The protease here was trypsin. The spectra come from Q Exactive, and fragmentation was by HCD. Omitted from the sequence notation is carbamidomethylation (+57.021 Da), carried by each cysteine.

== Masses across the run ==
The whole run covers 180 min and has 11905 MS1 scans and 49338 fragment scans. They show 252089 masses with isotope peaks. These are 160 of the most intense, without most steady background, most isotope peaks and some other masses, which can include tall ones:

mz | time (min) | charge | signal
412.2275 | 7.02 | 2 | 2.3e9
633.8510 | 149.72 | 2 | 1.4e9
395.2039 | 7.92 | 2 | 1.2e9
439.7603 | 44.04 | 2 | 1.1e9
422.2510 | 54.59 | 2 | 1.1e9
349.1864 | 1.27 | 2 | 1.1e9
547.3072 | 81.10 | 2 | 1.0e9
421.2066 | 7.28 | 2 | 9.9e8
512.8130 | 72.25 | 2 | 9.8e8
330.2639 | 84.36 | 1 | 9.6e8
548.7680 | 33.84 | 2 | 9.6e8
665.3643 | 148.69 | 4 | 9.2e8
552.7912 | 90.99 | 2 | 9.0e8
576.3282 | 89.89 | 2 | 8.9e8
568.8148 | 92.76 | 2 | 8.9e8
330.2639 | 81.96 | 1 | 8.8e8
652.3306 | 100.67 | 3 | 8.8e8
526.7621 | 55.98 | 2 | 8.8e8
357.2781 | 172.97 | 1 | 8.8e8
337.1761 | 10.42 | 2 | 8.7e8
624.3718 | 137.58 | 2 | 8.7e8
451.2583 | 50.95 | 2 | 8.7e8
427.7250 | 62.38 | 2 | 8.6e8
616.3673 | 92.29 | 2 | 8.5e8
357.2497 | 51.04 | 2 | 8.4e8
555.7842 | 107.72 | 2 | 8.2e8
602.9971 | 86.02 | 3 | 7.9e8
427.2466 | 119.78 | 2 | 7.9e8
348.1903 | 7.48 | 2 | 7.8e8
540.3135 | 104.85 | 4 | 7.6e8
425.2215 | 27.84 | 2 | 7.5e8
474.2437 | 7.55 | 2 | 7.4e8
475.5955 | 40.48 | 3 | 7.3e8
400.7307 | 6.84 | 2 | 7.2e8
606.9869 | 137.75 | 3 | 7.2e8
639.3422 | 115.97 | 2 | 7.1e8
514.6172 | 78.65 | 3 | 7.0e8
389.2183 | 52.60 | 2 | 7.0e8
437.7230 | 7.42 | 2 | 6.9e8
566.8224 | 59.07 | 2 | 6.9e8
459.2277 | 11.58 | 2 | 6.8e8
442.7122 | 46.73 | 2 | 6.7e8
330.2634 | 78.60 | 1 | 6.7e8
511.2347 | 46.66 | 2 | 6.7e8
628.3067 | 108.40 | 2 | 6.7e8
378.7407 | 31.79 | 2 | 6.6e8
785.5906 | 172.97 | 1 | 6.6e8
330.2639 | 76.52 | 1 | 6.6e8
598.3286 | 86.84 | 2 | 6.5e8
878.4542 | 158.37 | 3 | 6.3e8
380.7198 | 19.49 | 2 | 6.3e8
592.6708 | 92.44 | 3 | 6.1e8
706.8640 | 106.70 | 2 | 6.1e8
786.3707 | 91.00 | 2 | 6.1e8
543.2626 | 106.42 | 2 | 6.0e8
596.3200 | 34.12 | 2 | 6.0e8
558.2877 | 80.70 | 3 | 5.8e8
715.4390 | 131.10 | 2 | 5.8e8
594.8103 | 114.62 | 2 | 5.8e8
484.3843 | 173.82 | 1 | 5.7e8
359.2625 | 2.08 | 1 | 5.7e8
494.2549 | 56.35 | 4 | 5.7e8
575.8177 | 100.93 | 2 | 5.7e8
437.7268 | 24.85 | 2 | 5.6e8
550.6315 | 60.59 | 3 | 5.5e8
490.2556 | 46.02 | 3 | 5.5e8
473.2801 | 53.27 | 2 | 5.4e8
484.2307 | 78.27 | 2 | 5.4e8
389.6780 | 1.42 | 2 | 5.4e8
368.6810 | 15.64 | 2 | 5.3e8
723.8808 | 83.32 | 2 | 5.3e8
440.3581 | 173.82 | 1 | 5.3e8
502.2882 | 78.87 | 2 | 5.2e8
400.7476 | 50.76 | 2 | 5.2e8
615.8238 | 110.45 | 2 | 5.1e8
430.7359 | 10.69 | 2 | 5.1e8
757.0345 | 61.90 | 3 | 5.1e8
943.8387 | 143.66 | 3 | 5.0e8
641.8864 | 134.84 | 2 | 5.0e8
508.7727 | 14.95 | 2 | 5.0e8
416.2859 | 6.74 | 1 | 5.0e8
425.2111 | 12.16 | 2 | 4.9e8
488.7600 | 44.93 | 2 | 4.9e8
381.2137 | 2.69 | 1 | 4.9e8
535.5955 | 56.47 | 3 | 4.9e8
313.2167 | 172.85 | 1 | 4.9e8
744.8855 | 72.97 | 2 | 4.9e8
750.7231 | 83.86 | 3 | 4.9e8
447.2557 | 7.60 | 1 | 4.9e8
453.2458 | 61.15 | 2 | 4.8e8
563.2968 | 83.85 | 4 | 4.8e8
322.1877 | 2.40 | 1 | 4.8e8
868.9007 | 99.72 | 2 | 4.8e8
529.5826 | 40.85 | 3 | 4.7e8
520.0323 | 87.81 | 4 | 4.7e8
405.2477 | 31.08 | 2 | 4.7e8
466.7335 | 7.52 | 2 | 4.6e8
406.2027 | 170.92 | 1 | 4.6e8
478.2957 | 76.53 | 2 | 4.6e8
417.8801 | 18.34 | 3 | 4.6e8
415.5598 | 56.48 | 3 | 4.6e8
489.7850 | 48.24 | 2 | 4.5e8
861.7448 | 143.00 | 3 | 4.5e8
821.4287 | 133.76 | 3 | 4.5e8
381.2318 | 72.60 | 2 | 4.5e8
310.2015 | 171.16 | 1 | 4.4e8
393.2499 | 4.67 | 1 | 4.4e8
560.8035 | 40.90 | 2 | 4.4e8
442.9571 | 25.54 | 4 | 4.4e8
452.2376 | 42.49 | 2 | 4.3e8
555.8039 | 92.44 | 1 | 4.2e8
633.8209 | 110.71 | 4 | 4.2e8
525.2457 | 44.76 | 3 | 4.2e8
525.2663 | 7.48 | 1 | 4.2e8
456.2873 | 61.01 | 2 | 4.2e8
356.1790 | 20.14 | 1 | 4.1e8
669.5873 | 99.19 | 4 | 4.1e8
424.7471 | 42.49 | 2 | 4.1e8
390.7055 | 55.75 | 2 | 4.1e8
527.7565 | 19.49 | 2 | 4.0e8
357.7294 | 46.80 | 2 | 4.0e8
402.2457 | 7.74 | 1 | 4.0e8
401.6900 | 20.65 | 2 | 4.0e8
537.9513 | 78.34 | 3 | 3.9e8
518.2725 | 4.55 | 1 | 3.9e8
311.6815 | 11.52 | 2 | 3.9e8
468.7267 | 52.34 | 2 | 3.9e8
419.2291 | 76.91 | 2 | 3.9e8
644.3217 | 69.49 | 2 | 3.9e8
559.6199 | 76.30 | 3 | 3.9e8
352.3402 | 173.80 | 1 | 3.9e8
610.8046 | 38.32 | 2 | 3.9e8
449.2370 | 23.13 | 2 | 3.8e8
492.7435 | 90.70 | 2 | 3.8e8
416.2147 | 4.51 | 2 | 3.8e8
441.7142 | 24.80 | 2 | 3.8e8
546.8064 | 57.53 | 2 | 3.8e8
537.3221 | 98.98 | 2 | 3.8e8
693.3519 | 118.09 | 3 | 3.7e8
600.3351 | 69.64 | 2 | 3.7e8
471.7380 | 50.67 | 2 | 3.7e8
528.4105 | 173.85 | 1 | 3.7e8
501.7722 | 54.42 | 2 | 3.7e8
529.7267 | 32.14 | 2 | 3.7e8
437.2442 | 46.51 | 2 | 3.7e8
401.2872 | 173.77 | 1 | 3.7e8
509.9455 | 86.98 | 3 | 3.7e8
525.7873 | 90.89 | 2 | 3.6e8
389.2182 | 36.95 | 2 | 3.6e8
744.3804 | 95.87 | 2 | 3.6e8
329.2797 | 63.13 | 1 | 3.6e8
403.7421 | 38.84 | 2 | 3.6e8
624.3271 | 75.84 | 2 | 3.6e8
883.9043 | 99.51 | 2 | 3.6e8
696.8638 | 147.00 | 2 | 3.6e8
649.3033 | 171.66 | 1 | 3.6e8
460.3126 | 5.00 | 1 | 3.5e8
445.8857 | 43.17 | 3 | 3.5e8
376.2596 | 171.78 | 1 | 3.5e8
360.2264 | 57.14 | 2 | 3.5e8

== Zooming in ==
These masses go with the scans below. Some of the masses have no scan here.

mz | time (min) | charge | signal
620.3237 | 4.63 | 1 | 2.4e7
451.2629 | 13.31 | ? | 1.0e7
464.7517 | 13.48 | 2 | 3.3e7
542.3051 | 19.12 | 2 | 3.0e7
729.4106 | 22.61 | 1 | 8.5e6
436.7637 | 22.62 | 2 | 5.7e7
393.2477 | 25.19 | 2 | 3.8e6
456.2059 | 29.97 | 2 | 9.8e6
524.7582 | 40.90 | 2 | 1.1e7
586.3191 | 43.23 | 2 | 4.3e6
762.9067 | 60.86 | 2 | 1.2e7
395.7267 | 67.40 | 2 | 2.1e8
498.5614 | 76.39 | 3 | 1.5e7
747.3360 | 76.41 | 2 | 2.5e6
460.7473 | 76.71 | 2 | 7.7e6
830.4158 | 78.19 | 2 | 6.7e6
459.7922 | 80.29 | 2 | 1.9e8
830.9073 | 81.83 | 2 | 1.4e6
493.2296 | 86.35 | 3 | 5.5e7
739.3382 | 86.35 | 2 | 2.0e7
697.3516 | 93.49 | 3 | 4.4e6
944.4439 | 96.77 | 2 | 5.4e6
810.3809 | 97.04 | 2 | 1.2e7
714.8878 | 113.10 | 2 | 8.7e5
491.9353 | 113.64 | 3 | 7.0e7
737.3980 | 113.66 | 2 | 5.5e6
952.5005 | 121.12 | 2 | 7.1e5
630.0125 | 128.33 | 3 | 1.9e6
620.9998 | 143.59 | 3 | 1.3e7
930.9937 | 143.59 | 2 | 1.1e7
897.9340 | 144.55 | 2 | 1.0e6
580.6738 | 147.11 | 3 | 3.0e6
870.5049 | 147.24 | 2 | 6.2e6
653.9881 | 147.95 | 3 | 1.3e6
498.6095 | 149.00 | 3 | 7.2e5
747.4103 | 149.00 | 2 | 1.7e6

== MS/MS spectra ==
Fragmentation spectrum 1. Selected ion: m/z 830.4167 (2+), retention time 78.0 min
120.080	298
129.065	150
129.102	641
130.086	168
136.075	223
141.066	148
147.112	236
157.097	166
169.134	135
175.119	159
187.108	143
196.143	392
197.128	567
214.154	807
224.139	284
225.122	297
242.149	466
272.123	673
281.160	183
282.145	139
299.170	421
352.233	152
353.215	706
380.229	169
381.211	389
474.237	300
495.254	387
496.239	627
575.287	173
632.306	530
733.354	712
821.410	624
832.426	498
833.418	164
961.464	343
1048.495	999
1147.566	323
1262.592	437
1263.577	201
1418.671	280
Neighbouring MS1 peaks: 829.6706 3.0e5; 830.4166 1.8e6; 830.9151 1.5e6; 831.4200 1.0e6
Possible identities:
1. QLGVDVSEVTGTGANGR: near certain, 99%
Assignments: y1 at 175.12, y5 at 474.24, y6 at 575.29, y7 at 632.31, y8 at 733.35, y9 at 832.43, y10 at 961.46, y11 at 1048.50, y12 at 1147.57, y13 at 1262.59, y15 at 1418.67, b2 at 242.15, b3 at 299.17, b2-18 at 224.14, b2-17 at 225.12, b3-18 at 281.16, b3-17 at 282.15, b4-18 at 380.23, b4-17 at 381.21, b5-18 at 495.25, b5-17 at 496.24, a2 at 214.15, parent-18(2+) at 821.41, GA internal at 129.07, GV-28 internal at 129.10, GV internal at 157.10, VS internal at 187.11, GVD internal at 272.12

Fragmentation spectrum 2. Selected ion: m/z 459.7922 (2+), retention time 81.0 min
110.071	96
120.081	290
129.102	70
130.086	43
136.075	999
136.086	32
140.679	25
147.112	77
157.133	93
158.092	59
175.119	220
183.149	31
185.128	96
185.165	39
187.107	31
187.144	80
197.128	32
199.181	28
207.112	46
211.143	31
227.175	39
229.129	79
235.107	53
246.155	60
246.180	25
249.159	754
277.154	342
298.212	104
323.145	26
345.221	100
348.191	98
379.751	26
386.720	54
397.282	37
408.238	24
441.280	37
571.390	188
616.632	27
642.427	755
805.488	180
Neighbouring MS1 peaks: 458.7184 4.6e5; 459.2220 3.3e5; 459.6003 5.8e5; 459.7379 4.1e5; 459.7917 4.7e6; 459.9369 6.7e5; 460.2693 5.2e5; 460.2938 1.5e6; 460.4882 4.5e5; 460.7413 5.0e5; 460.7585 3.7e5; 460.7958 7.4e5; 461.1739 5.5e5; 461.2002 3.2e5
Possible identities:
1. LYAILVAR: near certain, 99%
Assignments: y1 at 175.12, y2 at 246.16, y3 at 345.22, y5 at 571.39, y6 at 642.43, y7 at 805.49, b2 at 277.15, b3 at 348.19, y1-17 at 158.09, y2-17 at 229.13, y4-17 at 441.28, a2 at 249.16, AI-28 internal at 157.13, AI internal at 185.13, IL-28 internal at 199.18, YA-28 internal at 207.11, IL internal at 227.18, YA internal at 235.11, AIL internal at 298.21, AILV internal at 397.28, immonium Y at 136.08

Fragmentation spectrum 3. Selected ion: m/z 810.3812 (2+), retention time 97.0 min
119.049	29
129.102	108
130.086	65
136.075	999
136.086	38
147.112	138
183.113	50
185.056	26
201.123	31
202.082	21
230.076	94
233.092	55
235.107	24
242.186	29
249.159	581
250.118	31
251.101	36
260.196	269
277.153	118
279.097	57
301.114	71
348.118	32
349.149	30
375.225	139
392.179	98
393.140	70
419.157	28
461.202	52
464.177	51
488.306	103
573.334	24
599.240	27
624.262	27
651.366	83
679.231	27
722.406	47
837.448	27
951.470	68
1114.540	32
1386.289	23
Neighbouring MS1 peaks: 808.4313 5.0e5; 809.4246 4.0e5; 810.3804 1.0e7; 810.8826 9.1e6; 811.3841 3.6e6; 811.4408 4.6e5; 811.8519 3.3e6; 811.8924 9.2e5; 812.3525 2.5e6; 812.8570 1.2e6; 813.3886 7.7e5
Possible identities:
1. LYDNYDNAYIDLK: near certain, 99%
Assignments: y1 at 147.11, y2 at 260.20, y3 at 375.23, y4 at 488.31, y5 at 651.37, y6 at 722.41, y8 at 951.47, y9 at 1114.54, b2 at 277.15, b3 at 392.18, y1-18 at 129.10, y1-17 at 130.09, y2-18 at 242.19, a2 at 249.16, DN-28 internal at 202.08, DN internal at 230.08, AY internal at 235.11, YD-28 internal at 251.10, YD internal at 279.10, DNA internal at 301.11, NAY internal at 349.15, YDN internal at 393.14, YDNA internal at 464.18, immonium Y at 136.08

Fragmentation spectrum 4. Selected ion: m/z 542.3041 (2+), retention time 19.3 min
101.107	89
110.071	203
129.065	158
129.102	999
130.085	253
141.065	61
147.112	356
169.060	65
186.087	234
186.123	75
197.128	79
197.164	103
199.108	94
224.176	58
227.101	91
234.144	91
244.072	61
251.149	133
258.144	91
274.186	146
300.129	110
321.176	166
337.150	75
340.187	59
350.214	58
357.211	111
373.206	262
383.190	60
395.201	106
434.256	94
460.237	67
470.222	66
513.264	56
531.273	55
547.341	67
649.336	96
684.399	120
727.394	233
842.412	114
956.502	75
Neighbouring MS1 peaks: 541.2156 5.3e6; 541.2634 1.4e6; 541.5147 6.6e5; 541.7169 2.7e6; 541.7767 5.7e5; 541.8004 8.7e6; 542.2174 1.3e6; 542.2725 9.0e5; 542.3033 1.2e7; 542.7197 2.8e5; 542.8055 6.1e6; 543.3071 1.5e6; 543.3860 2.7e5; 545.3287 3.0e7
Possible identities:
1. KIDPVASPEK: near certain, 99%
Assignments: y1 at 147.11, y3 at 373.21, y4 at 460.24, y5 at 531.27, y7 at 727.39, y8 at 842.41, b3 at 357.21, y1-18 at 129.10, y1-17 at 130.09, y2-18 at 258.14, y5-18 at 513.26, b2-18 at 224.18, b3-17 at 340.19, a1 at 101.11, DPVA internal at 383.19

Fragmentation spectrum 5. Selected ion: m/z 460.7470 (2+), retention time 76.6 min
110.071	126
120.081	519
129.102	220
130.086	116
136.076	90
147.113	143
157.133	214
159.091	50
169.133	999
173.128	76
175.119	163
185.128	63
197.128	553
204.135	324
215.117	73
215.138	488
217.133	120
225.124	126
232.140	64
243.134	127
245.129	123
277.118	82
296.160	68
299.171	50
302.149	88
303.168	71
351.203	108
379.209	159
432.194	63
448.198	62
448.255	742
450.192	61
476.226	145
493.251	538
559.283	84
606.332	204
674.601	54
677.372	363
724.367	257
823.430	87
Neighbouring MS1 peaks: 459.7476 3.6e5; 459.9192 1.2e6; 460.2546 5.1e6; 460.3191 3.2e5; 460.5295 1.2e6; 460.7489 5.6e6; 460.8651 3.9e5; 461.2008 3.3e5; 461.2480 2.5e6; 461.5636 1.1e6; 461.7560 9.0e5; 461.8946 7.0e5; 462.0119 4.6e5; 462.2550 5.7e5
Possible identities:
1. PVFEPFGK: near certain, 99%
Assignments: y1 at 147.11, y2 at 204.14, y3 at 351.20, y4 at 448.26, y6 at 724.37, y7 at 823.43, b2 at 197.13, y1-18 at 129.10, y1-17 at 130.09, y5-18 at 559.28, a2 at 169.13, PF-28 internal at 217.13, PF internal at 245.13, FE internal at 277.12, PFG internal at 302.15, immonium F at 120.08

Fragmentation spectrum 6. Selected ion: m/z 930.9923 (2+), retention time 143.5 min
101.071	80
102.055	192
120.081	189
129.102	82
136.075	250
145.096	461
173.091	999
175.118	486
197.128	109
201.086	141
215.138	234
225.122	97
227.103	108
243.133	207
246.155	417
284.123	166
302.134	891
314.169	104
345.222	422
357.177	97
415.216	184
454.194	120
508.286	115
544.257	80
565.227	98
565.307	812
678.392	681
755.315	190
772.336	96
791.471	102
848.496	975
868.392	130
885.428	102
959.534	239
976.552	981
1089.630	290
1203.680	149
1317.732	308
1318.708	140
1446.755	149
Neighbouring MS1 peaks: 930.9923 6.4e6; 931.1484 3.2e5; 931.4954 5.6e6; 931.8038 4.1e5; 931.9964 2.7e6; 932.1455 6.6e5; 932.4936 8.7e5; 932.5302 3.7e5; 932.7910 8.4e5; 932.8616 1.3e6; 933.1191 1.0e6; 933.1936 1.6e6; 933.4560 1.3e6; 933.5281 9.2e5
Possible identities:
1. TAELENNIQGILGYVAR: near certain, 99%
Assignments: y1 at 175.12, y2 at 246.16, y3 at 345.22, y4 at 508.29, y5 at 565.31, y6 at 678.39, y7 at 791.47, y8 at 848.50, y9 at 976.55, y10 at 1089.63, y11 at 1203.68, y12 at 1317.73, y13 at 1446.76, b2 at 173.09, b3 at 302.13, b4 at 415.22, b5 at 544.26, b7 at 772.34, b8 at 885.43, y9-17 at 959.53, b3-18 at 284.12, b7-17 at 755.32, b8-17 at 868.39, a2 at 145.10, AE internal at 201.09, EL-28 internal at 215.14, EL-18 internal at 225.12, EL internal at 243.13, AEL internal at 314.17, LEN internal at 357.18, immonium Q at 101.07, immonium E at 102.06, immonium Y at 136.08

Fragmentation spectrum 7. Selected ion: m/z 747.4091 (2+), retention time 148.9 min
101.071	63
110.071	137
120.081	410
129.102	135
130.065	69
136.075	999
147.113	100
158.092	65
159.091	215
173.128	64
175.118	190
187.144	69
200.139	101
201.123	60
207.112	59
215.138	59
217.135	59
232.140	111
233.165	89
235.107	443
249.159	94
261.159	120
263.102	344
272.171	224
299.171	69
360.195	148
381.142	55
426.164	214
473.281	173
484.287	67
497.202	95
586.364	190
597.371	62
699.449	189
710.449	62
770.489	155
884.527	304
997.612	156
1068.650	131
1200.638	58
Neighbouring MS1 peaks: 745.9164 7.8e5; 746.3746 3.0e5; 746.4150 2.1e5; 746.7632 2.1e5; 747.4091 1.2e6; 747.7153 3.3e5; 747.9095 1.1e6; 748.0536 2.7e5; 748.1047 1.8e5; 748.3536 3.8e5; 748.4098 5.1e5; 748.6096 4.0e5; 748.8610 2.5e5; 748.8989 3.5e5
Possible identities:
1. DFYALNALLIQGR: near certain, 99%
Assignments: y1 at 175.12, y2 at 232.14, y3 at 360.20, y4 at 473.28, y5 at 586.36, y6 at 699.45, y7 at 770.49, y8 at 884.53, y9 at 997.61, y10 at 1068.65, b2 at 263.10, b3 at 426.16, b4 at 497.20, y1-17 at 158.09, a2 at 235.11, ALN internal at 299.17, immonium Q at 101.07, immonium F at 120.08, immonium Y at 136.08

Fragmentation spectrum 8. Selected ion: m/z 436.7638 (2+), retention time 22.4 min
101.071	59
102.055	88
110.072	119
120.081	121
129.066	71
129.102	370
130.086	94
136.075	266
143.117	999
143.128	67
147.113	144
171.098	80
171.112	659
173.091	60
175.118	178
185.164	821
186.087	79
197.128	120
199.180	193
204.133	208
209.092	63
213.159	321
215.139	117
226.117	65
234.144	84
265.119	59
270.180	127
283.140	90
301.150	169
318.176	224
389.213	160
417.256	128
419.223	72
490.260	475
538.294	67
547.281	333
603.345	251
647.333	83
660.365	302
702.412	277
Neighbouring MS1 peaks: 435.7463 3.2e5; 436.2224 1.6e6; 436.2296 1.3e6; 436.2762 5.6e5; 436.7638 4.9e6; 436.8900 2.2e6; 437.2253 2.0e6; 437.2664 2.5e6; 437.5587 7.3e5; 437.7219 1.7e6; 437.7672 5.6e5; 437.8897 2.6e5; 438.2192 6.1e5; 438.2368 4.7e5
Possible identities:
1. AVVLTANGK: near certain, 99%
Assignments: y1 at 147.11, y2 at 204.13, y3 at 318.18, y4 at 389.21, y5 at 490.26, y6 at 603.35, y7 at 702.41, b2 at 171.11, b3 at 270.18, y1-18 at 129.10, y1-17 at 130.09, y3-17 at 301.15, a2 at 143.12, TA internal at 173.09, VL-28 internal at 185.16, AN internal at 186.09, LT-18 internal at 197.13, VL internal at 213.16, LT internal at 215.14

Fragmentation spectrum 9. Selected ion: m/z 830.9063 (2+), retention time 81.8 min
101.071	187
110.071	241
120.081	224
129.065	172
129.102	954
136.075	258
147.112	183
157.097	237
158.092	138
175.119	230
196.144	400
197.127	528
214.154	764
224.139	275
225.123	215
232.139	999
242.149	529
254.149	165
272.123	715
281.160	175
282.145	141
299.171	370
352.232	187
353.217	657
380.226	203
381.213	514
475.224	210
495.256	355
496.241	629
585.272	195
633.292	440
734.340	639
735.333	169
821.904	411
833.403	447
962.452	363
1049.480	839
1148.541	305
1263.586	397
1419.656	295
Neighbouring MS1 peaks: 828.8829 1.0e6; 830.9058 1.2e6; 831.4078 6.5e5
Compared with scan 1, the neutral mass is about 0.98 Da heavier. Recurring here: scan 1's b2, b3 and y1. Moved by the same mass: scan 1's y5 to 475.22, y7 to 633.29, y8 to 734.34, y9 to 833.40, y10 to 962.45.
Possible identities:
1. QLGVDVSEVTGTGAN[Deamidated]GR: near certain, 98%
Assignments: y1 at 175.12, y2 at 232.14, y5 at 475.22, y7 at 633.29, y8 at 734.34, y9 at 833.40, y10 at 962.45, y11 at 1049.48, y12 at 1148.54, y13 at 1263.59, y15 at 1419.66, b2 at 242.15, b3 at 299.17, y1-17 at 158.09, b2-18 at 224.14, b2-17 at 225.12, b3-18 at 281.16, b3-17 at 282.15, b4-18 at 380.23, b4-17 at 381.21, b5-18 at 495.26, b5-17 at 496.24, a1 at 101.07, a2 at 214.15, parent-18(2+) at 821.90, GA internal at 129.07, GV-28 internal at 129.10, GV internal at 157.10, GVD internal at 272.12

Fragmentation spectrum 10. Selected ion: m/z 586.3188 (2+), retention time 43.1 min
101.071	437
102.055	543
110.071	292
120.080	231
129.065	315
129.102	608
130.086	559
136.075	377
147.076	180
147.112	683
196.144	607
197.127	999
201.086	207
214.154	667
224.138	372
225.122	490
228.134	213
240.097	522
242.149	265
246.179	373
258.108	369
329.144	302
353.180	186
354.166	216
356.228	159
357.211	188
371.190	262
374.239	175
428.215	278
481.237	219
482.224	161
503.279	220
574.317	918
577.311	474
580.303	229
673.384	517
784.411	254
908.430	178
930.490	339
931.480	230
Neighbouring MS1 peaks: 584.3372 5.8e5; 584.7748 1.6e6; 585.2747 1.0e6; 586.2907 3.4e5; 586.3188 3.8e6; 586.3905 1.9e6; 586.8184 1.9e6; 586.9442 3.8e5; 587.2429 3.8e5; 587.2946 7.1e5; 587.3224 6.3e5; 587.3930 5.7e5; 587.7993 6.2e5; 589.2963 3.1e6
Possible identities:
1. QLEQVAEQVK: near certain, 99%
Assignments: y1 at 147.11, y2 at 246.18, y3 at 374.24, y4 at 503.28, y5 at 574.32, y6 at 673.38, y8 at 930.49, b2 at 242.15, b3 at 371.19, y1-18 at 129.10, y1-17 at 130.09, y3-18 at 356.23, y3-17 at 357.21, y7-17 at 784.41, b2-18 at 224.14, b2-17 at 225.12, b3-18 at 353.18, b3-17 at 354.17, b4-18 at 481.24, b4-17 at 482.22, b5-18 at 580.30, a1 at 101.07, a2 at 214.15, parent-18(2+) at 577.31, AE internal at 201.09, QV internal at 228.13, EQ-18 internal at 240.10, EQ internal at 258.11, AEQ internal at 329.14, EQVA internal at 428.22, immonium E at 102.06

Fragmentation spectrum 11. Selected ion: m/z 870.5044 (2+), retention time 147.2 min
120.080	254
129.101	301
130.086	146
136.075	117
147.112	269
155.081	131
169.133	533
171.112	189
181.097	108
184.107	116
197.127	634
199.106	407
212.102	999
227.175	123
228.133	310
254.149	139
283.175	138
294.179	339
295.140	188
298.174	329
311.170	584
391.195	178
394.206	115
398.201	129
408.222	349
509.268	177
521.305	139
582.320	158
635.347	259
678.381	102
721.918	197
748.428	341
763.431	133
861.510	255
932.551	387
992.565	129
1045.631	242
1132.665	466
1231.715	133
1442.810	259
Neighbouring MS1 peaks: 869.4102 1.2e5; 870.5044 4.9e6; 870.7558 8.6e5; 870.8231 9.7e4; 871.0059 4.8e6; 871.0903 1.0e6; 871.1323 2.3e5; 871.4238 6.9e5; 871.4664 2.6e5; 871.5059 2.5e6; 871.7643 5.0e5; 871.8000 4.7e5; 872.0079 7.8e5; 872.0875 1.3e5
Possible identities:
1. VPTPNVSLAILNLNFK: near certain, 99%
Assignments: y1 at 147.11, y2 at 294.18, y3 at 408.22, y4 at 521.31, y5 at 635.35, y6 at 748.43, y7 at 861.51, y8 at 932.55, y9 at 1045.63, y10 at 1132.67, y13(2+) at 721.92, b2 at 197.13, b3 at 298.17, b5 at 509.27, b10 at 992.57, y1-18 at 129.10, y1-17 at 130.09, y3-17 at 391.20, y14-18(2+) at 763.43, a2 at 169.13, PT-28 internal at 171.11, PT-18 internal at 181.10, PN-28 internal at 184.11, PT internal at 199.11, PN internal at 212.10, IL internal at 227.18, LN internal at 228.13, PNV internal at 311.17, PNVS internal at 398.20, PNVSLA internal at 582.32, immonium F at 120.08

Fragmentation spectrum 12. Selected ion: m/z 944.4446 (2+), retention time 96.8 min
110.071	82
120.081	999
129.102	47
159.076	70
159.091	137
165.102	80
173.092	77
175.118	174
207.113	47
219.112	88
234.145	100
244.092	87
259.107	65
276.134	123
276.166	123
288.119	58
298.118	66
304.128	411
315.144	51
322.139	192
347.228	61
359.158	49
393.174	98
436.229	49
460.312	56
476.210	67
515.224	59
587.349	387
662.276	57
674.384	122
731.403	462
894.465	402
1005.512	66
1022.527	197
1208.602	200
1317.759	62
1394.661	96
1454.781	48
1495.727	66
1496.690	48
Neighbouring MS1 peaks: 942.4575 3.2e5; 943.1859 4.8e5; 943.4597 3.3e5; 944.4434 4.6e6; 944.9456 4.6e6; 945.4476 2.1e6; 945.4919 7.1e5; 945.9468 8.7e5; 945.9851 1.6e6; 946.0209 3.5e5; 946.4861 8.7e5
Possible identities:
1. SSFATGEWQYGSPTLTR: near certain, 99%
Assignments: y1 at 175.12, y2 at 276.17, y5 at 587.35, y6 at 674.38, y7 at 731.40, y8 at 894.47, y9 at 1022.53, y10 at 1208.60, y12 at 1394.66, y13 at 1495.73, b3 at 322.14, b4 at 393.17, b3-18 at 304.13, b5-18 at 476.21, b7-18 at 662.28, TG internal at 159.08, AT internal at 173.09, FA internal at 219.11, TGE internal at 288.12, WQ internal at 315.14, ATGE internal at 359.16, immonium F at 120.08, immonium W at 159.09

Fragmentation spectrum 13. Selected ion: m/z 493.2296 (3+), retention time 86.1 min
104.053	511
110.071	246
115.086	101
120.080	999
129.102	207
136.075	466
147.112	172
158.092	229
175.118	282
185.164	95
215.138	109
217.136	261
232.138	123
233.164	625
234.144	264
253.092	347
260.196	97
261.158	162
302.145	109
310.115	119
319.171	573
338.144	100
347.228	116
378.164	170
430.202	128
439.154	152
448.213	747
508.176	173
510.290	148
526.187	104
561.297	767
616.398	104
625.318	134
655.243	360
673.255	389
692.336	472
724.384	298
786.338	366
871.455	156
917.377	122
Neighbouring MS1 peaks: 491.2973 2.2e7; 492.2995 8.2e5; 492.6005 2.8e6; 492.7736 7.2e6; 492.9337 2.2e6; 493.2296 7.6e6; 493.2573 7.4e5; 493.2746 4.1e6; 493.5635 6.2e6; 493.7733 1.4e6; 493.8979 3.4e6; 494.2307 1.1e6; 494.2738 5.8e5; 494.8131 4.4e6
Possible identities:
1. DHGESFLMLESGR: near certain, 99%
Assignments: y1 at 175.12, y2 at 232.14, y3 at 319.17, y4 at 448.21, y5 at 561.30, y6 at 692.34, b2 at 253.09, b3 at 310.12, b4 at 439.15, b5 at 526.19, b6 at 673.26, b7 at 786.34, b8 at 917.38, y1-17 at 158.09, y3-17 at 302.15, y4-18 at 430.20, b5-18 at 508.18, b6-18 at 655.24, FL-28 internal at 233.16, FL internal at 261.16, immonium M at 104.05, immonium H at 110.07, immonium F at 120.08

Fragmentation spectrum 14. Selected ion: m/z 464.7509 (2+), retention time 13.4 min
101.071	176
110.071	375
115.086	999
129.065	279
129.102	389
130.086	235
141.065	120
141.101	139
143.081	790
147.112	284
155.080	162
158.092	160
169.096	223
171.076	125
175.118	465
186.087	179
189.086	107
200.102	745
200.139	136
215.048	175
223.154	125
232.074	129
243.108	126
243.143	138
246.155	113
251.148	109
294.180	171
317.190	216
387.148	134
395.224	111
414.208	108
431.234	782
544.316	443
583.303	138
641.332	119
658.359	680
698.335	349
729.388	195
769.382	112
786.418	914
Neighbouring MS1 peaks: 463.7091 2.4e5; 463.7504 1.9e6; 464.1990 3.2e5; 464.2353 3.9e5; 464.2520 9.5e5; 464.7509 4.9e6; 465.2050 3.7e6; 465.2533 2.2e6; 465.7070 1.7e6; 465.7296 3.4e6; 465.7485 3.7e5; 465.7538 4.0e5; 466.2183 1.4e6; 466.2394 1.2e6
Possible identities:
1. AAGANINAAR: near certain, 99%
Assignments: y1 at 175.12, y2 at 246.16, y3 at 317.19, y4 at 431.23, y5 at 544.32, y6 at 658.36, y8 at 786.42, b2 at 143.08, b3 at 200.10, y1-17 at 158.09, y4-17 at 414.21, y6-17 at 641.33, a2 at 115.09, AG-28 internal at 101.07, AG internal at 129.07, AN internal at 186.09, GAN internal at 243.11

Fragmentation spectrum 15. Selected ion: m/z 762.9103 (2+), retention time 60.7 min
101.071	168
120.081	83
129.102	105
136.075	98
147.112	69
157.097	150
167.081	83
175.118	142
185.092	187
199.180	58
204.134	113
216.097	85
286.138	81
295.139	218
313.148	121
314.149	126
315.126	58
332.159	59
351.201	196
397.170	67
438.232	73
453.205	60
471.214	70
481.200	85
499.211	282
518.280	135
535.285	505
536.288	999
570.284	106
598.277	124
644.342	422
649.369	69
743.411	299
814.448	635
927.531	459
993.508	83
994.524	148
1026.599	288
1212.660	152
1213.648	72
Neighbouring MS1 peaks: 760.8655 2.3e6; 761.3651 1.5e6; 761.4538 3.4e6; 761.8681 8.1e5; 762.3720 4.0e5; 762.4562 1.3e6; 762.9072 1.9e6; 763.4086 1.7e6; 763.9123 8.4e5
Possible identities:
1. PSQGEVIAVGNGQIR: near certain, 99%
Assignments: y1 at 175.12, y6 at 644.34, y7 at 743.41, y8 at 814.45, y9 at 927.53, y10 at 1026.60, y12 at 1212.66, b2 at 185.09, b3 at 313.15, b5 at 499.21, b6 at 598.28, b2-18 at 167.08, b3-18 at 295.14, b5-18 at 481.20, a2 at 157.10, a5 at 471.21, a6 at 570.28, SQ internal at 216.10, GEV internal at 286.14, QGE internal at 315.13, immonium Q at 101.07

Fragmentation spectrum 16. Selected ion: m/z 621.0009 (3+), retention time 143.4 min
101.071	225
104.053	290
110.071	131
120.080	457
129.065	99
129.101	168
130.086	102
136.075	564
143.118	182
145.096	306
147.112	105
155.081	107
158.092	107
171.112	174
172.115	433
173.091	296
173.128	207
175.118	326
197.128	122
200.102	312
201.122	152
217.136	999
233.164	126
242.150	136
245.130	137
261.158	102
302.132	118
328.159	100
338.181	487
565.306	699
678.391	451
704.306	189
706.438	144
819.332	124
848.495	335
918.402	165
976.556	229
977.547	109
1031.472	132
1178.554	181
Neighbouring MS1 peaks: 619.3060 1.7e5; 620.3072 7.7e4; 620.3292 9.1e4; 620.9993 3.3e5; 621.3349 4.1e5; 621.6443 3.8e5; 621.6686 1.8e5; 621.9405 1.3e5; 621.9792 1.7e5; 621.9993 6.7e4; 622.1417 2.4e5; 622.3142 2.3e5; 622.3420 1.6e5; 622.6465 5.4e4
Same neutral mass as scan 6, in a different charge state and at about the same time. Shared peaks include scan 6's b2, b3, y1, y5, y6, y8 and y9.
Possible identities:
1. TAELENNIQGILGYVAR: very likely, 90%
Assignments: y1 at 175.12, y5 at 565.31, y6 at 678.39, y8 at 848.50, y9 at 976.56, b2 at 173.09, b3 at 302.13, y1-17 at 158.09, b2-18 at 155.08, a2 at 145.10, immonium Q at 101.07, immonium Y at 136.08

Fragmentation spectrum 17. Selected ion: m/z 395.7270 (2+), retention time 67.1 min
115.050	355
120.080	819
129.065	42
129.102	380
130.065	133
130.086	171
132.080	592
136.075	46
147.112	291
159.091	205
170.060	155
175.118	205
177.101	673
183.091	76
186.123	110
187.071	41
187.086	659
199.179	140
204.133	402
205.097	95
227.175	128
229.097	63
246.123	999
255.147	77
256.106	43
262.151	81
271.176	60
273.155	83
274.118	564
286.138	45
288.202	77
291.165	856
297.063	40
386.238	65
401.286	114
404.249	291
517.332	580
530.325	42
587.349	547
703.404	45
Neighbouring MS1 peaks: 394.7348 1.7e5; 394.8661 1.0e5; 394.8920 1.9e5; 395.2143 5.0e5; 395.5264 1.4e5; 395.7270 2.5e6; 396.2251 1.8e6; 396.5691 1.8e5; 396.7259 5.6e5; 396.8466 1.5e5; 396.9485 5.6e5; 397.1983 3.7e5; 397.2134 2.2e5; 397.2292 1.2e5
Possible identities:
1. SWLLSGK: likely, 70%
2. SWLISGK: long shot, 25%
Assignments (best match): y1 at 147.11, y2 at 204.13, y3 at 291.17, y4 at 404.25, y5 at 517.33, y6 at 703.40, b2 at 274.12, y1-18 at 129.10, y1-17 at 130.09, y2-18 at 186.12, y3-18 at 273.16, y4-18 at 386.24, b2-18 at 256.11, a2 at 246.12, LL-28 internal at 199.18, LL internal at 227.18, immonium W at 159.09

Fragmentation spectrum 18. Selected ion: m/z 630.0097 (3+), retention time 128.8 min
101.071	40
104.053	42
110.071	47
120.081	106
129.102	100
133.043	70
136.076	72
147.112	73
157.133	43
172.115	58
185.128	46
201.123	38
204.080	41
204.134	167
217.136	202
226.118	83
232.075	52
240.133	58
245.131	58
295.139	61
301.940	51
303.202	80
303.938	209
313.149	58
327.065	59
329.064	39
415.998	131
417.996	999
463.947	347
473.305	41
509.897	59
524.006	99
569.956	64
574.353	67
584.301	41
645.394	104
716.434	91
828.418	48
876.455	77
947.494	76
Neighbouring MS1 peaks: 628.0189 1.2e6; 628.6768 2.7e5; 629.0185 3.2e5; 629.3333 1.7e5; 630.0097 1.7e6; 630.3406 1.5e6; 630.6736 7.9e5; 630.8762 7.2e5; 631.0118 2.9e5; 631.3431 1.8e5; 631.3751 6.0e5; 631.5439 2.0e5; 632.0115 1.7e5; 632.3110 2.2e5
Possible identities:
1. MISPQSIAIACAATGLVGK: near certain, 99%
Assignments: y1 at 147.11, y2 at 204.13, y3 at 303.20, y5 at 473.31, y6 at 574.35, y7 at 645.39, y8 at 716.43, y9 at 876.46, y10 at 947.49, b2 at 245.13, b8 at 828.42, y1-18 at 129.10, a2 at 217.14, SPQ-18 internal at 295.14, SPQ internal at 313.15, immonium Q at 101.07, immonium M at 104.05, immonium C(cam) at 133.04

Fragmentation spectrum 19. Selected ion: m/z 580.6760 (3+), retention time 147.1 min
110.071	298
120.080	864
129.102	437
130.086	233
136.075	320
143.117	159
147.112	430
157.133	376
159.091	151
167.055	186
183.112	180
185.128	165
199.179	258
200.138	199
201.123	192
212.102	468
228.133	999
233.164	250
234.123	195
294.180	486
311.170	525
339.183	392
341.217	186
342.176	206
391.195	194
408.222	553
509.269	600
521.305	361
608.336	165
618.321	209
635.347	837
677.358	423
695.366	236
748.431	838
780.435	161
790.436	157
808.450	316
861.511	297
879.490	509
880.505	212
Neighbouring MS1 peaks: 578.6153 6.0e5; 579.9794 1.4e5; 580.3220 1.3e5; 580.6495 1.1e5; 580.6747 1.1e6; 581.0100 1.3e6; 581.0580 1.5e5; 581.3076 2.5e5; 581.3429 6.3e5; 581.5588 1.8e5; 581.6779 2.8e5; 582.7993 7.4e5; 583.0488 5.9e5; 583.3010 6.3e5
The same neutral mass as scan 11, in a different charge state and at about the same time. Shared peaks include scan 11's b5, y1, y2, y3, y4, y5, y6 and y7.
Possible identities:
1. VPTPNVSLAILNLNFK: very likely, 95%
Assignments: y1 at 147.11, y2 at 294.18, y3 at 408.22, y4 at 521.31, y5 at 635.35, y6 at 748.43, y7 at 861.51, b5 at 509.27, b6 at 608.34, b7 at 695.37, b8 at 808.45, b9 at 879.49, y1-18 at 129.10, y1-17 at 130.09, y3-17 at 391.20, y5-17 at 618.32, b7-18 at 677.36, b8-18 at 790.44, LA-28 internal at 157.13, SL-18 internal at 183.11, LA internal at 185.13, LN-28 internal at 200.14, SL internal at 201.12, PN internal at 212.10, LN internal at 228.13, PNV internal at 311.17, ILN internal at 341.22, NLN internal at 342.18, immonium F at 120.08

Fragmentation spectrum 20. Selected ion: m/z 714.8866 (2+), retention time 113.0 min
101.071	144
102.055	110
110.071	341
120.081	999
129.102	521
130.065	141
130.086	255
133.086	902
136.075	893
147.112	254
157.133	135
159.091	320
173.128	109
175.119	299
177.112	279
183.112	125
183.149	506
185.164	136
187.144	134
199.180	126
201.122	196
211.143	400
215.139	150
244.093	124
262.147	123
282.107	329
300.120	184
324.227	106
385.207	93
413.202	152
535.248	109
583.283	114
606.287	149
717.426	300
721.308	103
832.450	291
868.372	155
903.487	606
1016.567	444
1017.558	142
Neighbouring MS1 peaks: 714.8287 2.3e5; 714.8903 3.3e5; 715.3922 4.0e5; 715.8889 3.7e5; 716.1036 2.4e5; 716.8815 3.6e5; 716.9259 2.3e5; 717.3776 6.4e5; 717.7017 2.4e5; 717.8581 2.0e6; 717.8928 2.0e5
Possible identities:
1. DSPLLADTQLLSR: near certain, 99%
Assignments: y1 at 175.12, y2 at 262.15, y6 at 717.43, y7 at 832.45, y8 at 903.49, y9 at 1016.57, b3 at 300.12, b4 at 413.20, b3-18 at 282.11, a4 at 385.21, PLL internal at 324.23, immonium Q at 101.07

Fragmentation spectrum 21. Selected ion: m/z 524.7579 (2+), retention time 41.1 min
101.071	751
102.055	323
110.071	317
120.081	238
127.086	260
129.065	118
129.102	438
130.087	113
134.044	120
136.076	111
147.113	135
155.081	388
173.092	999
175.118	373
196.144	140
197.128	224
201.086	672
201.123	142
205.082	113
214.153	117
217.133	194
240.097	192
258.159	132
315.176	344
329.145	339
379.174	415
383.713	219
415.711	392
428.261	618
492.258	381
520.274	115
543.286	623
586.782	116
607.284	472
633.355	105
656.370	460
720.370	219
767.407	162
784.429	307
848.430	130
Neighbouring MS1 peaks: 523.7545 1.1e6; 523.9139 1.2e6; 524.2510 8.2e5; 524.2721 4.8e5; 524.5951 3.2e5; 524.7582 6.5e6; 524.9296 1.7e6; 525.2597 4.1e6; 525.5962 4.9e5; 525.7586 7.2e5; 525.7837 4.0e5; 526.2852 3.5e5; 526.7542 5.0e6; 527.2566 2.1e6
Possible identities:
1. AEQLDLGM[Oxidation]R: near certain, 99%
Assignments: y1 at 175.12, y3 at 379.17, y4 at 492.26, y5 at 607.28, y6 at 720.37, y7 at 848.43, b2 at 201.09, b3 at 329.15, y3-64 at 315.18, y4-64 at 428.26, y5-64 at 543.29, y6-64 at 656.37, y7-64 at 784.43, y7-18(2+) at 415.71, a2 at 173.09, immonium Q at 101.07, immonium E at 102.06

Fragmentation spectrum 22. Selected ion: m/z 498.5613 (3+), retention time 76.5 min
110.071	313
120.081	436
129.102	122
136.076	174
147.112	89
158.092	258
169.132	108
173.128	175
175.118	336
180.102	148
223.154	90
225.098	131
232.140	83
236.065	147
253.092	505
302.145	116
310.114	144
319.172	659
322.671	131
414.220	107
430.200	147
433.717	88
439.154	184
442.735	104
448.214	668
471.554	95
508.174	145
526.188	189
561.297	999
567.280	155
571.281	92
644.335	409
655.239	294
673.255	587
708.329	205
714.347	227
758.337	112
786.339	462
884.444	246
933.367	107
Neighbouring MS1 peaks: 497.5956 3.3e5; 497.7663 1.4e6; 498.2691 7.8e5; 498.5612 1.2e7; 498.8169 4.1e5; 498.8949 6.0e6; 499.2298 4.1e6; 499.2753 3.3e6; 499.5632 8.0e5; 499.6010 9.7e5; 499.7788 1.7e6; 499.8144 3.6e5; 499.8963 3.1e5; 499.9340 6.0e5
Against scan 13, this peptide measures about 16.00 Da heavier. The peaks in common include that scan's b5, b6, b7, y1, y2, y3, y4 and y5. Shifted by that mass: that scan's b8 to 933.37, y6 to 708.33.
Possible identities:
1. DHGESFLM[Oxidation]LESGR: near certain, 99%
Assignments: y1 at 175.12, y2 at 232.14, y3 at 319.17, y4 at 448.21, y5 at 561.30, y6 at 708.33, b2 at 253.09, b3 at 310.11, b4 at 439.15, b5 at 526.19, b6 at 673.26, b7 at 786.34, b8 at 933.37, y1-17 at 158.09, y3-17 at 302.15, y4-18 at 430.20, y6-64 at 644.34, b5-18 at 508.17, b6-18 at 655.24, a2 at 225.10, immonium H at 110.07, immonium F at 120.08

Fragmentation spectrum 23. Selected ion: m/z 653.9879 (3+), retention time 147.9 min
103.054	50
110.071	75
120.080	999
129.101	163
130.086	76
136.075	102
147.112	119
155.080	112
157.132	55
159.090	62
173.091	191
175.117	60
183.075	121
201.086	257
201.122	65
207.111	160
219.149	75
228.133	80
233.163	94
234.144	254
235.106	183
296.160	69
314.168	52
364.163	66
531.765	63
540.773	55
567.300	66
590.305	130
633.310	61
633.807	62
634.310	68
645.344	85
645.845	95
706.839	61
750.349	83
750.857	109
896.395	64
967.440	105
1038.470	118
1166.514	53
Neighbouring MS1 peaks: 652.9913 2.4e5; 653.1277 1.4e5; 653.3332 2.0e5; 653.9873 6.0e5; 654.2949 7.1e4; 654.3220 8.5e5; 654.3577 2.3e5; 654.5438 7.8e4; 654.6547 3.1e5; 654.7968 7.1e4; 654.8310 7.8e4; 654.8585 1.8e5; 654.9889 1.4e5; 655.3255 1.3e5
Possible identities:
1. EALFSFVQAAFDREDSK: near certain, 99%
Assignments: y1 at 147.11, y2 at 234.14, y5 at 634.31, y7 at 896.40, y8 at 967.44, y9 at 1038.47, y10 at 1166.51, y11(2+) at 633.31, y12(2+) at 706.84, y13(2+) at 750.35, b2 at 201.09, b3 at 314.17, y1-18 at 129.10, y1-17 at 130.09, b2-18 at 183.08, b3-18 at 296.16, a2 at 173.09, FS-28 internal at 207.11, VQ internal at 228.13, FS internal at 235.11, immonium F at 120.08, y11(2+) iso1 at 633.81, y13(2+) iso1 at 750.86

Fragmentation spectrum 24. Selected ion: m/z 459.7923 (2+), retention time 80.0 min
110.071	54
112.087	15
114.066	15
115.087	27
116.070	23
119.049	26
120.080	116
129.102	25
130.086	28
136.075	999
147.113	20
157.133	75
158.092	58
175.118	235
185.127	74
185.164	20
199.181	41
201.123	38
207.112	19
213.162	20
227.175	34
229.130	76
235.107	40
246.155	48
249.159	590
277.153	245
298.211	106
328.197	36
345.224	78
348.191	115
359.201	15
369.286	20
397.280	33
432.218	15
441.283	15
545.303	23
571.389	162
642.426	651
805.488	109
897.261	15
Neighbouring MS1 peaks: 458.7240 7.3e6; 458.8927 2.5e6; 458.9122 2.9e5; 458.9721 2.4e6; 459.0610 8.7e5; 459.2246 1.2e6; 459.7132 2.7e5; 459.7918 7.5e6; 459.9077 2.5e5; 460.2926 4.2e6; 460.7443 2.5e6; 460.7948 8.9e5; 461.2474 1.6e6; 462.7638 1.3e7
Same precursor as scan 2. The peaks in common include that scan's b2, b3, y1, y2, y3, y5, y6 and y7.
Possible identities:
1. LYAILVAR: near certain, 99%
Assignments: y1 at 175.12, y2 at 246.16, y3 at 345.22, y5 at 571.39, y6 at 642.43, y7 at 805.49, b2 at 277.15, b3 at 348.19, y1-17 at 158.09, y2-17 at 229.13, y3-17 at 328.20, y4-17 at 441.28, a2 at 249.16, AI-28 internal at 157.13, AI internal at 185.13, IL-28 internal at 199.18, YA-28 internal at 207.11, IL internal at 227.18, YA internal at 235.11, AIL internal at 298.21, AILV internal at 397.28, immonium R-17 at 112.09, immonium Y at 136.08

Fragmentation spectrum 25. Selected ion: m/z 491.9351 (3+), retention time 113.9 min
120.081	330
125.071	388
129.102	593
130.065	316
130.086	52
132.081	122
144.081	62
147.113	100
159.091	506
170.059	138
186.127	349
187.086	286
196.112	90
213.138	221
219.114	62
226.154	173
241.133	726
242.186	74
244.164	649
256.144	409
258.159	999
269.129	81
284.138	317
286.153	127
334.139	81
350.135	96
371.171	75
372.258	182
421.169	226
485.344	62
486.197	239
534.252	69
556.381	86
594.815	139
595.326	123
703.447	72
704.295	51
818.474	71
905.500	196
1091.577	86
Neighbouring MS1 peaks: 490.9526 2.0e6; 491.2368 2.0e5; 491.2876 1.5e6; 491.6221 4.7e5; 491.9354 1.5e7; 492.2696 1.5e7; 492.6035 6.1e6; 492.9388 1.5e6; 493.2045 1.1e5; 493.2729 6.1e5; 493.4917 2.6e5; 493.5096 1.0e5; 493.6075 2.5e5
Possible identities:
1. WVPWSDFAIKPK: near certain, 99%
Assignments: y1 at 147.11, y2 at 244.16, y3 at 372.26, y4 at 485.34, y5 at 556.38, y6 at 703.45, y7 at 818.47, y8 at 905.50, y9 at 1091.58, y10(2+) at 594.82, b2 at 286.15, y1-18 at 129.10, y1-17 at 130.09, y2-18 at 226.15, a2 at 258.16, FA internal at 219.11, IK internal at 242.19, PW-28 internal at 256.14, PW internal at 284.14, DFA internal at 334.14, SDF internal at 350.14, PWS internal at 371.17, SDFA internal at 421.17, PWSD internal at 486.20, immonium F at 120.08, immonium W at 159.09

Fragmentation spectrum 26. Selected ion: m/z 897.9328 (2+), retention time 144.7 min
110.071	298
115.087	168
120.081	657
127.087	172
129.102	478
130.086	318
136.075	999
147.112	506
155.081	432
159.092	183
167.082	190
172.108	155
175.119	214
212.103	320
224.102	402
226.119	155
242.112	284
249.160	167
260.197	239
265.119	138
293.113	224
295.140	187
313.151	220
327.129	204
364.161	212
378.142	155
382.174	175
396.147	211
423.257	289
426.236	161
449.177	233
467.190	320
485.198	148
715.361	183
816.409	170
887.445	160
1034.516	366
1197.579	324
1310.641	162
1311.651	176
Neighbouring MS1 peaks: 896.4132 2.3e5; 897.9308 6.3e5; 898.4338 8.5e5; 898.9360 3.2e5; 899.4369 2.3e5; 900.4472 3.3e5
Possible identities:
1. DGPGSALYFATYEYLK: near certain, 99%
Assignments: y1 at 147.11, y2 at 260.20, y3 at 423.26, y5 at 715.36, y6 at 816.41, y7 at 887.45, y8 at 1034.52, y9 at 1197.58, b4 at 327.13, b6 at 485.20, y1-18 at 129.10, y1-17 at 130.09, b5-18 at 396.15, b6-18 at 467.19, a3 at 242.11, GP-28 internal at 127.09, GP internal at 155.08, GPG internal at 212.10, TY internal at 265.12, YE internal at 293.11, PGSA internal at 313.15, YFA internal at 382.17, PGSAL internal at 426.24, immonium F at 120.08, immonium Y at 136.08

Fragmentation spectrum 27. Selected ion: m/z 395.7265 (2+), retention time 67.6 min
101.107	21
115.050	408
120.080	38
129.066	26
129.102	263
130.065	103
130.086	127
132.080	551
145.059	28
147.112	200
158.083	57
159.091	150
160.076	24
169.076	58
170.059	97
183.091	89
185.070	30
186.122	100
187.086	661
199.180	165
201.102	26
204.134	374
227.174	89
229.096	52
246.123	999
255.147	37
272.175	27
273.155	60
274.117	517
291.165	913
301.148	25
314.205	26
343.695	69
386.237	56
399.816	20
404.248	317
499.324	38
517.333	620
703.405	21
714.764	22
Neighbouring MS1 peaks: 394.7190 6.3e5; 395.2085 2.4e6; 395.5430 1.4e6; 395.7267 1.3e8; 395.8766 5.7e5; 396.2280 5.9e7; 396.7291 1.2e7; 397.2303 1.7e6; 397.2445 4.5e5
Possible identities:
1. SWLLSGK: likely, 70%
2. SWLISGK: long shot, 25%
Assignments (best match): y1 at 147.11, y2 at 204.13, y3 at 291.17, y4 at 404.25, y5 at 517.33, y6 at 703.41, b2 at 274.12, y1-18 at 129.10, y1-17 at 130.09, y2-18 at 186.12, y3-18 at 273.16, y4-18 at 386.24, y5-18 at 499.32, y6-17(2+) at 343.70, a2 at 246.12, SG internal at 145.06, LL-28 internal at 199.18, LL internal at 227.17, LLS internal at 314.21, immonium K at 101.11, immonium W at 159.09

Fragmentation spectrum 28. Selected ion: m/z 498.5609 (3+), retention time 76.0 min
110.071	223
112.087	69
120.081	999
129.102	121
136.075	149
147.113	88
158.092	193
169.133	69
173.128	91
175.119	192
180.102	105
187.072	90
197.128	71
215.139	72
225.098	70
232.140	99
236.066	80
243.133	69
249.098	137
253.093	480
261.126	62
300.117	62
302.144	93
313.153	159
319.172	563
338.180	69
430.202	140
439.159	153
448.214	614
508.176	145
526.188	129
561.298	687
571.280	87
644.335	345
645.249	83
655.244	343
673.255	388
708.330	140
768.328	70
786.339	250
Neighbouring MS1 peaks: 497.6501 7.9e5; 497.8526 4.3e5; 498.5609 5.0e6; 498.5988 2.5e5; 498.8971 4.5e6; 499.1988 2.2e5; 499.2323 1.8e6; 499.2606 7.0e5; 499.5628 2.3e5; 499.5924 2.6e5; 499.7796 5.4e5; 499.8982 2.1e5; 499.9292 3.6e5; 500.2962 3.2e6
The same precursor as scan 22. The peaks in common include scan 22's b6, b7, y1, y2, y3, y4, y5 and y6.
Possible identities:
1. DHGESFLM[Oxidation]LESGR: near certain, 99%
Assignments: y1 at 175.12, y2 at 232.14, y3 at 319.17, y4 at 448.21, y5 at 561.30, y6 at 708.33, b2 at 253.09, b4 at 439.16, b5 at 526.19, b6 at 673.26, b7 at 786.34, y1-17 at 158.09, y3-17 at 302.14, y4-18 at 430.20, y6-64 at 644.34, b5-18 at 508.18, b6-18 at 655.24, b7-18 at 768.33, a2 at 225.10, GE internal at 187.07, LE-28 internal at 215.14, LE internal at 243.13, LM[Oxidation] internal at 261.13, immonium H at 110.07, immonium R-17 at 112.09, immonium F at 120.08

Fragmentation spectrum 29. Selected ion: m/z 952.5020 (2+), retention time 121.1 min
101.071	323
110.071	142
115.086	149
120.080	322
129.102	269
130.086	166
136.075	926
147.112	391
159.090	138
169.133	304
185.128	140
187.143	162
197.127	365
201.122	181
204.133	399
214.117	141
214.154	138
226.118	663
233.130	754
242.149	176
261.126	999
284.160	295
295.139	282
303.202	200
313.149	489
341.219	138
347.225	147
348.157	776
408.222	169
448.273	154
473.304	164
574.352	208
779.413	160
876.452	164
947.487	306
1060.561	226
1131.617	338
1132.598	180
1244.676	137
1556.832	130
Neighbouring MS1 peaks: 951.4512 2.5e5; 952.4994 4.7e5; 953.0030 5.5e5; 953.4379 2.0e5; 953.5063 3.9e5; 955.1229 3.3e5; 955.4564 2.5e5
Compared with scan 18, this peptide measures about 15.98 Da heavier. The peaks in common include scan 18's y1, y2, y3, y5, y6, y9 and y10.
Possible identities:
1. M[Oxidation]ISPQSIAIACAATGLVGK: near certain, 99%
Assignments: y1 at 147.11, y2 at 204.13, y3 at 303.20, y5 at 473.30, y6 at 574.35, y9 at 876.45, y10 at 947.49, y11 at 1060.56, y12 at 1131.62, y13 at 1244.68, y16 at 1556.83, b2 at 261.13, b3 at 348.16, y1-18 at 129.10, y1-17 at 130.09, b2-64 at 197.13, b3-64 at 284.16, a2 at 233.13, IA internal at 185.13, IS internal at 201.12, PQ internal at 226.12, SPQ-18 internal at 295.14, SPQ internal at 313.15, immonium Q at 101.07

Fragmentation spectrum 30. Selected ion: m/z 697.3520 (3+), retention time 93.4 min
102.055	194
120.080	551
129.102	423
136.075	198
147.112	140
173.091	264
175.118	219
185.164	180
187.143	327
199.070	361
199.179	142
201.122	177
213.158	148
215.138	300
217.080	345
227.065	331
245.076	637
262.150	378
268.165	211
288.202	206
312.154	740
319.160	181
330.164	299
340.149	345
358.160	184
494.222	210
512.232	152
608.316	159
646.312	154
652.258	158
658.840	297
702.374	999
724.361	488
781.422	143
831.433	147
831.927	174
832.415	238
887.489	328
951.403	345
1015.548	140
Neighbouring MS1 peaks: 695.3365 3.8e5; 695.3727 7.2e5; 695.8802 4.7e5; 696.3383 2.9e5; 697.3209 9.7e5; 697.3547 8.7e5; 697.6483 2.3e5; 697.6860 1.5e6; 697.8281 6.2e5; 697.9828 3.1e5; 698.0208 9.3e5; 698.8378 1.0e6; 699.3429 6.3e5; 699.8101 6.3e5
Possible identities:
1. EDLATIMTAEQGKPITESR: near certain, 99%
Assignments: y1 at 175.12, y2 at 262.15, y6 at 702.37, y8 at 887.49, y9 at 1015.55, y11(2+) at 608.32, y12(2+) at 658.84, y13(2+) at 724.36, y15(2+) at 831.43, b2 at 245.08, b3 at 358.16, b2-18 at 227.07, b3-18 at 340.15, b5-18 at 512.23, a1 at 102.06, a2 at 217.08, a3 at 330.16, AT internal at 173.09, TI-28 internal at 187.14, TI internal at 215.14

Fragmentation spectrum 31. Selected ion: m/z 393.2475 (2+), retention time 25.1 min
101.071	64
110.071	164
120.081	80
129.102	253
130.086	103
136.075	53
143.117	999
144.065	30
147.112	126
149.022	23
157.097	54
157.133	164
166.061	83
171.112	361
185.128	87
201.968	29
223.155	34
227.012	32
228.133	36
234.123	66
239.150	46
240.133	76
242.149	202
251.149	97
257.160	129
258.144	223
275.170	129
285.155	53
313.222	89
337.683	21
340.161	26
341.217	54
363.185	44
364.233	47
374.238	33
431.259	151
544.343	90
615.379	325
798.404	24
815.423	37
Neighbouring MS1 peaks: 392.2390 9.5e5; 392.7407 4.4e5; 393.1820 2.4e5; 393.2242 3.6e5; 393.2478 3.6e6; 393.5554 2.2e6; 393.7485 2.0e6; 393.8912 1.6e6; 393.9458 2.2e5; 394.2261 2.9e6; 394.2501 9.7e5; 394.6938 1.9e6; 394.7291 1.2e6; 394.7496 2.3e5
Possible identities:
1. AVALGVQK: near certain, 99%
Assignments: y1 at 147.11, y2 at 275.17, y3 at 374.24, y4 at 431.26, y5 at 544.34, y6 at 615.38, b2 at 171.11, b3 at 242.15, y1-18 at 129.10, y1-17 at 130.09, y2-18 at 257.16, y2-17 at 258.14, a2 at 143.12, GV internal at 157.10, AL-28 internal at 157.13, AL internal at 185.13, VQ internal at 228.13, GVQ internal at 285.16, VALG internal at 341.22, immonium Q at 101.07

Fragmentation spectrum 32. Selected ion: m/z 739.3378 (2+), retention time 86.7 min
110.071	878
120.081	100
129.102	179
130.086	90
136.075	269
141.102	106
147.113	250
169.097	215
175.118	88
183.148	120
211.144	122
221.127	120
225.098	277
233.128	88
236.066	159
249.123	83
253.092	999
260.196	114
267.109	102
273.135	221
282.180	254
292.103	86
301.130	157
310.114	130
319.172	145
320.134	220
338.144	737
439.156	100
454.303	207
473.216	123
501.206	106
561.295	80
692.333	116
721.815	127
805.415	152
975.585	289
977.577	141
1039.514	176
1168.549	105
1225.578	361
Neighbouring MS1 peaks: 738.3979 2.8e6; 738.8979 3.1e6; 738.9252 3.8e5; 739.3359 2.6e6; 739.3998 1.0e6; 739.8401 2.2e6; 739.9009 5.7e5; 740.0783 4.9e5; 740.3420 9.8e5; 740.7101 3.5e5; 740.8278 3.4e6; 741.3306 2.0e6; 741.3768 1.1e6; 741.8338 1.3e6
Same neutral mass as scan 13, at another charge. The peaks in common include that scan's b2, b3, b4, y1, y3, y5 and y6.
Possible identities:
1. DHGESFLMLESGR: near certain, 99%
Assignments: y1 at 175.12, y3 at 319.17, y5 at 561.30, y6 at 692.33, y7 at 805.42, y9 at 1039.51, y10 at 1168.55, y11 at 1225.58, b2 at 253.09, b3 at 310.11, b4 at 439.16, b3-18 at 292.10, a2 at 225.10, immonium H at 110.07, immonium F at 120.08

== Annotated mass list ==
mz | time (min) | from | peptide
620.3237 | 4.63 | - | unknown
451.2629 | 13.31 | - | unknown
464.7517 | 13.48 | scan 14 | AAGANINAAR
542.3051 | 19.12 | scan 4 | KIDPVASPEK
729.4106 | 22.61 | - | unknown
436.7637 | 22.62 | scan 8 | AVVLTANGK
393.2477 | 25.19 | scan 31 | AVALGVQK
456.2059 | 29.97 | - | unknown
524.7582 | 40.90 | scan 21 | AEQLDLGM[Oxidation]R
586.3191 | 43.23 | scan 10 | QLEQVAEQVK
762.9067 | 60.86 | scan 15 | PSQGEVIAVGNGQIR
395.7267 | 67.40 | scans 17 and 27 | SWLLSGK (I or L uncertain)
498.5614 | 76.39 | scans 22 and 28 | DHGESFLM[Oxidation]LESGR
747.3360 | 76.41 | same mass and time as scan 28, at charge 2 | DHGESFLM[Oxidation]LESGR
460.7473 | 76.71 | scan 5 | PVFEPFGK
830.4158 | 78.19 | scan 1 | QLGVDVSEVTGTGANGR
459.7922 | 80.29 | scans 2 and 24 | LYAILVAR
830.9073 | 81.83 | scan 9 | QLGVDVSEVTGTGAN[Deamidated]GR
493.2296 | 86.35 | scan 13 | DHGESFLMLESGR
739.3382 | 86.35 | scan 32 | DHGESFLMLESGR
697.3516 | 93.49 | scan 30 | EDLATIMTAEQGKPITESR
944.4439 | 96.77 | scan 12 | SSFATGEWQYGSPTLTR
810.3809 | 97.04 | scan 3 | LYDNYDNAYIDLK
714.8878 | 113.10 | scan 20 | DSPLLADTQLLSR
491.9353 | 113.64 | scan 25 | WVPWSDFAIKPK
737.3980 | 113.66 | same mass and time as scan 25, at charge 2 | WVPWSDFAIKPK
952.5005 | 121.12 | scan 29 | M[Oxidation]ISPQSIAIACAATGLVGK
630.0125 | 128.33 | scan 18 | MISPQSIAIACAATGLVGK
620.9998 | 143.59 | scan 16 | TAELENNIQGILGYVAR
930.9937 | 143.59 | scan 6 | TAELENNIQGILGYVAR
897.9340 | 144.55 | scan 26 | DGPGSALYFATYEYLK
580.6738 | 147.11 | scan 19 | VPTPNVSLAILNLNFK
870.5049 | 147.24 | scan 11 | VPTPNVSLAILNLNFK
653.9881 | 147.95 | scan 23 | EALFSFVQAAFDREDSK
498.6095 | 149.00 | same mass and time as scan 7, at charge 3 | DFYALNALLIQGR
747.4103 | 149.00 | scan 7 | DFYALNALLIQGR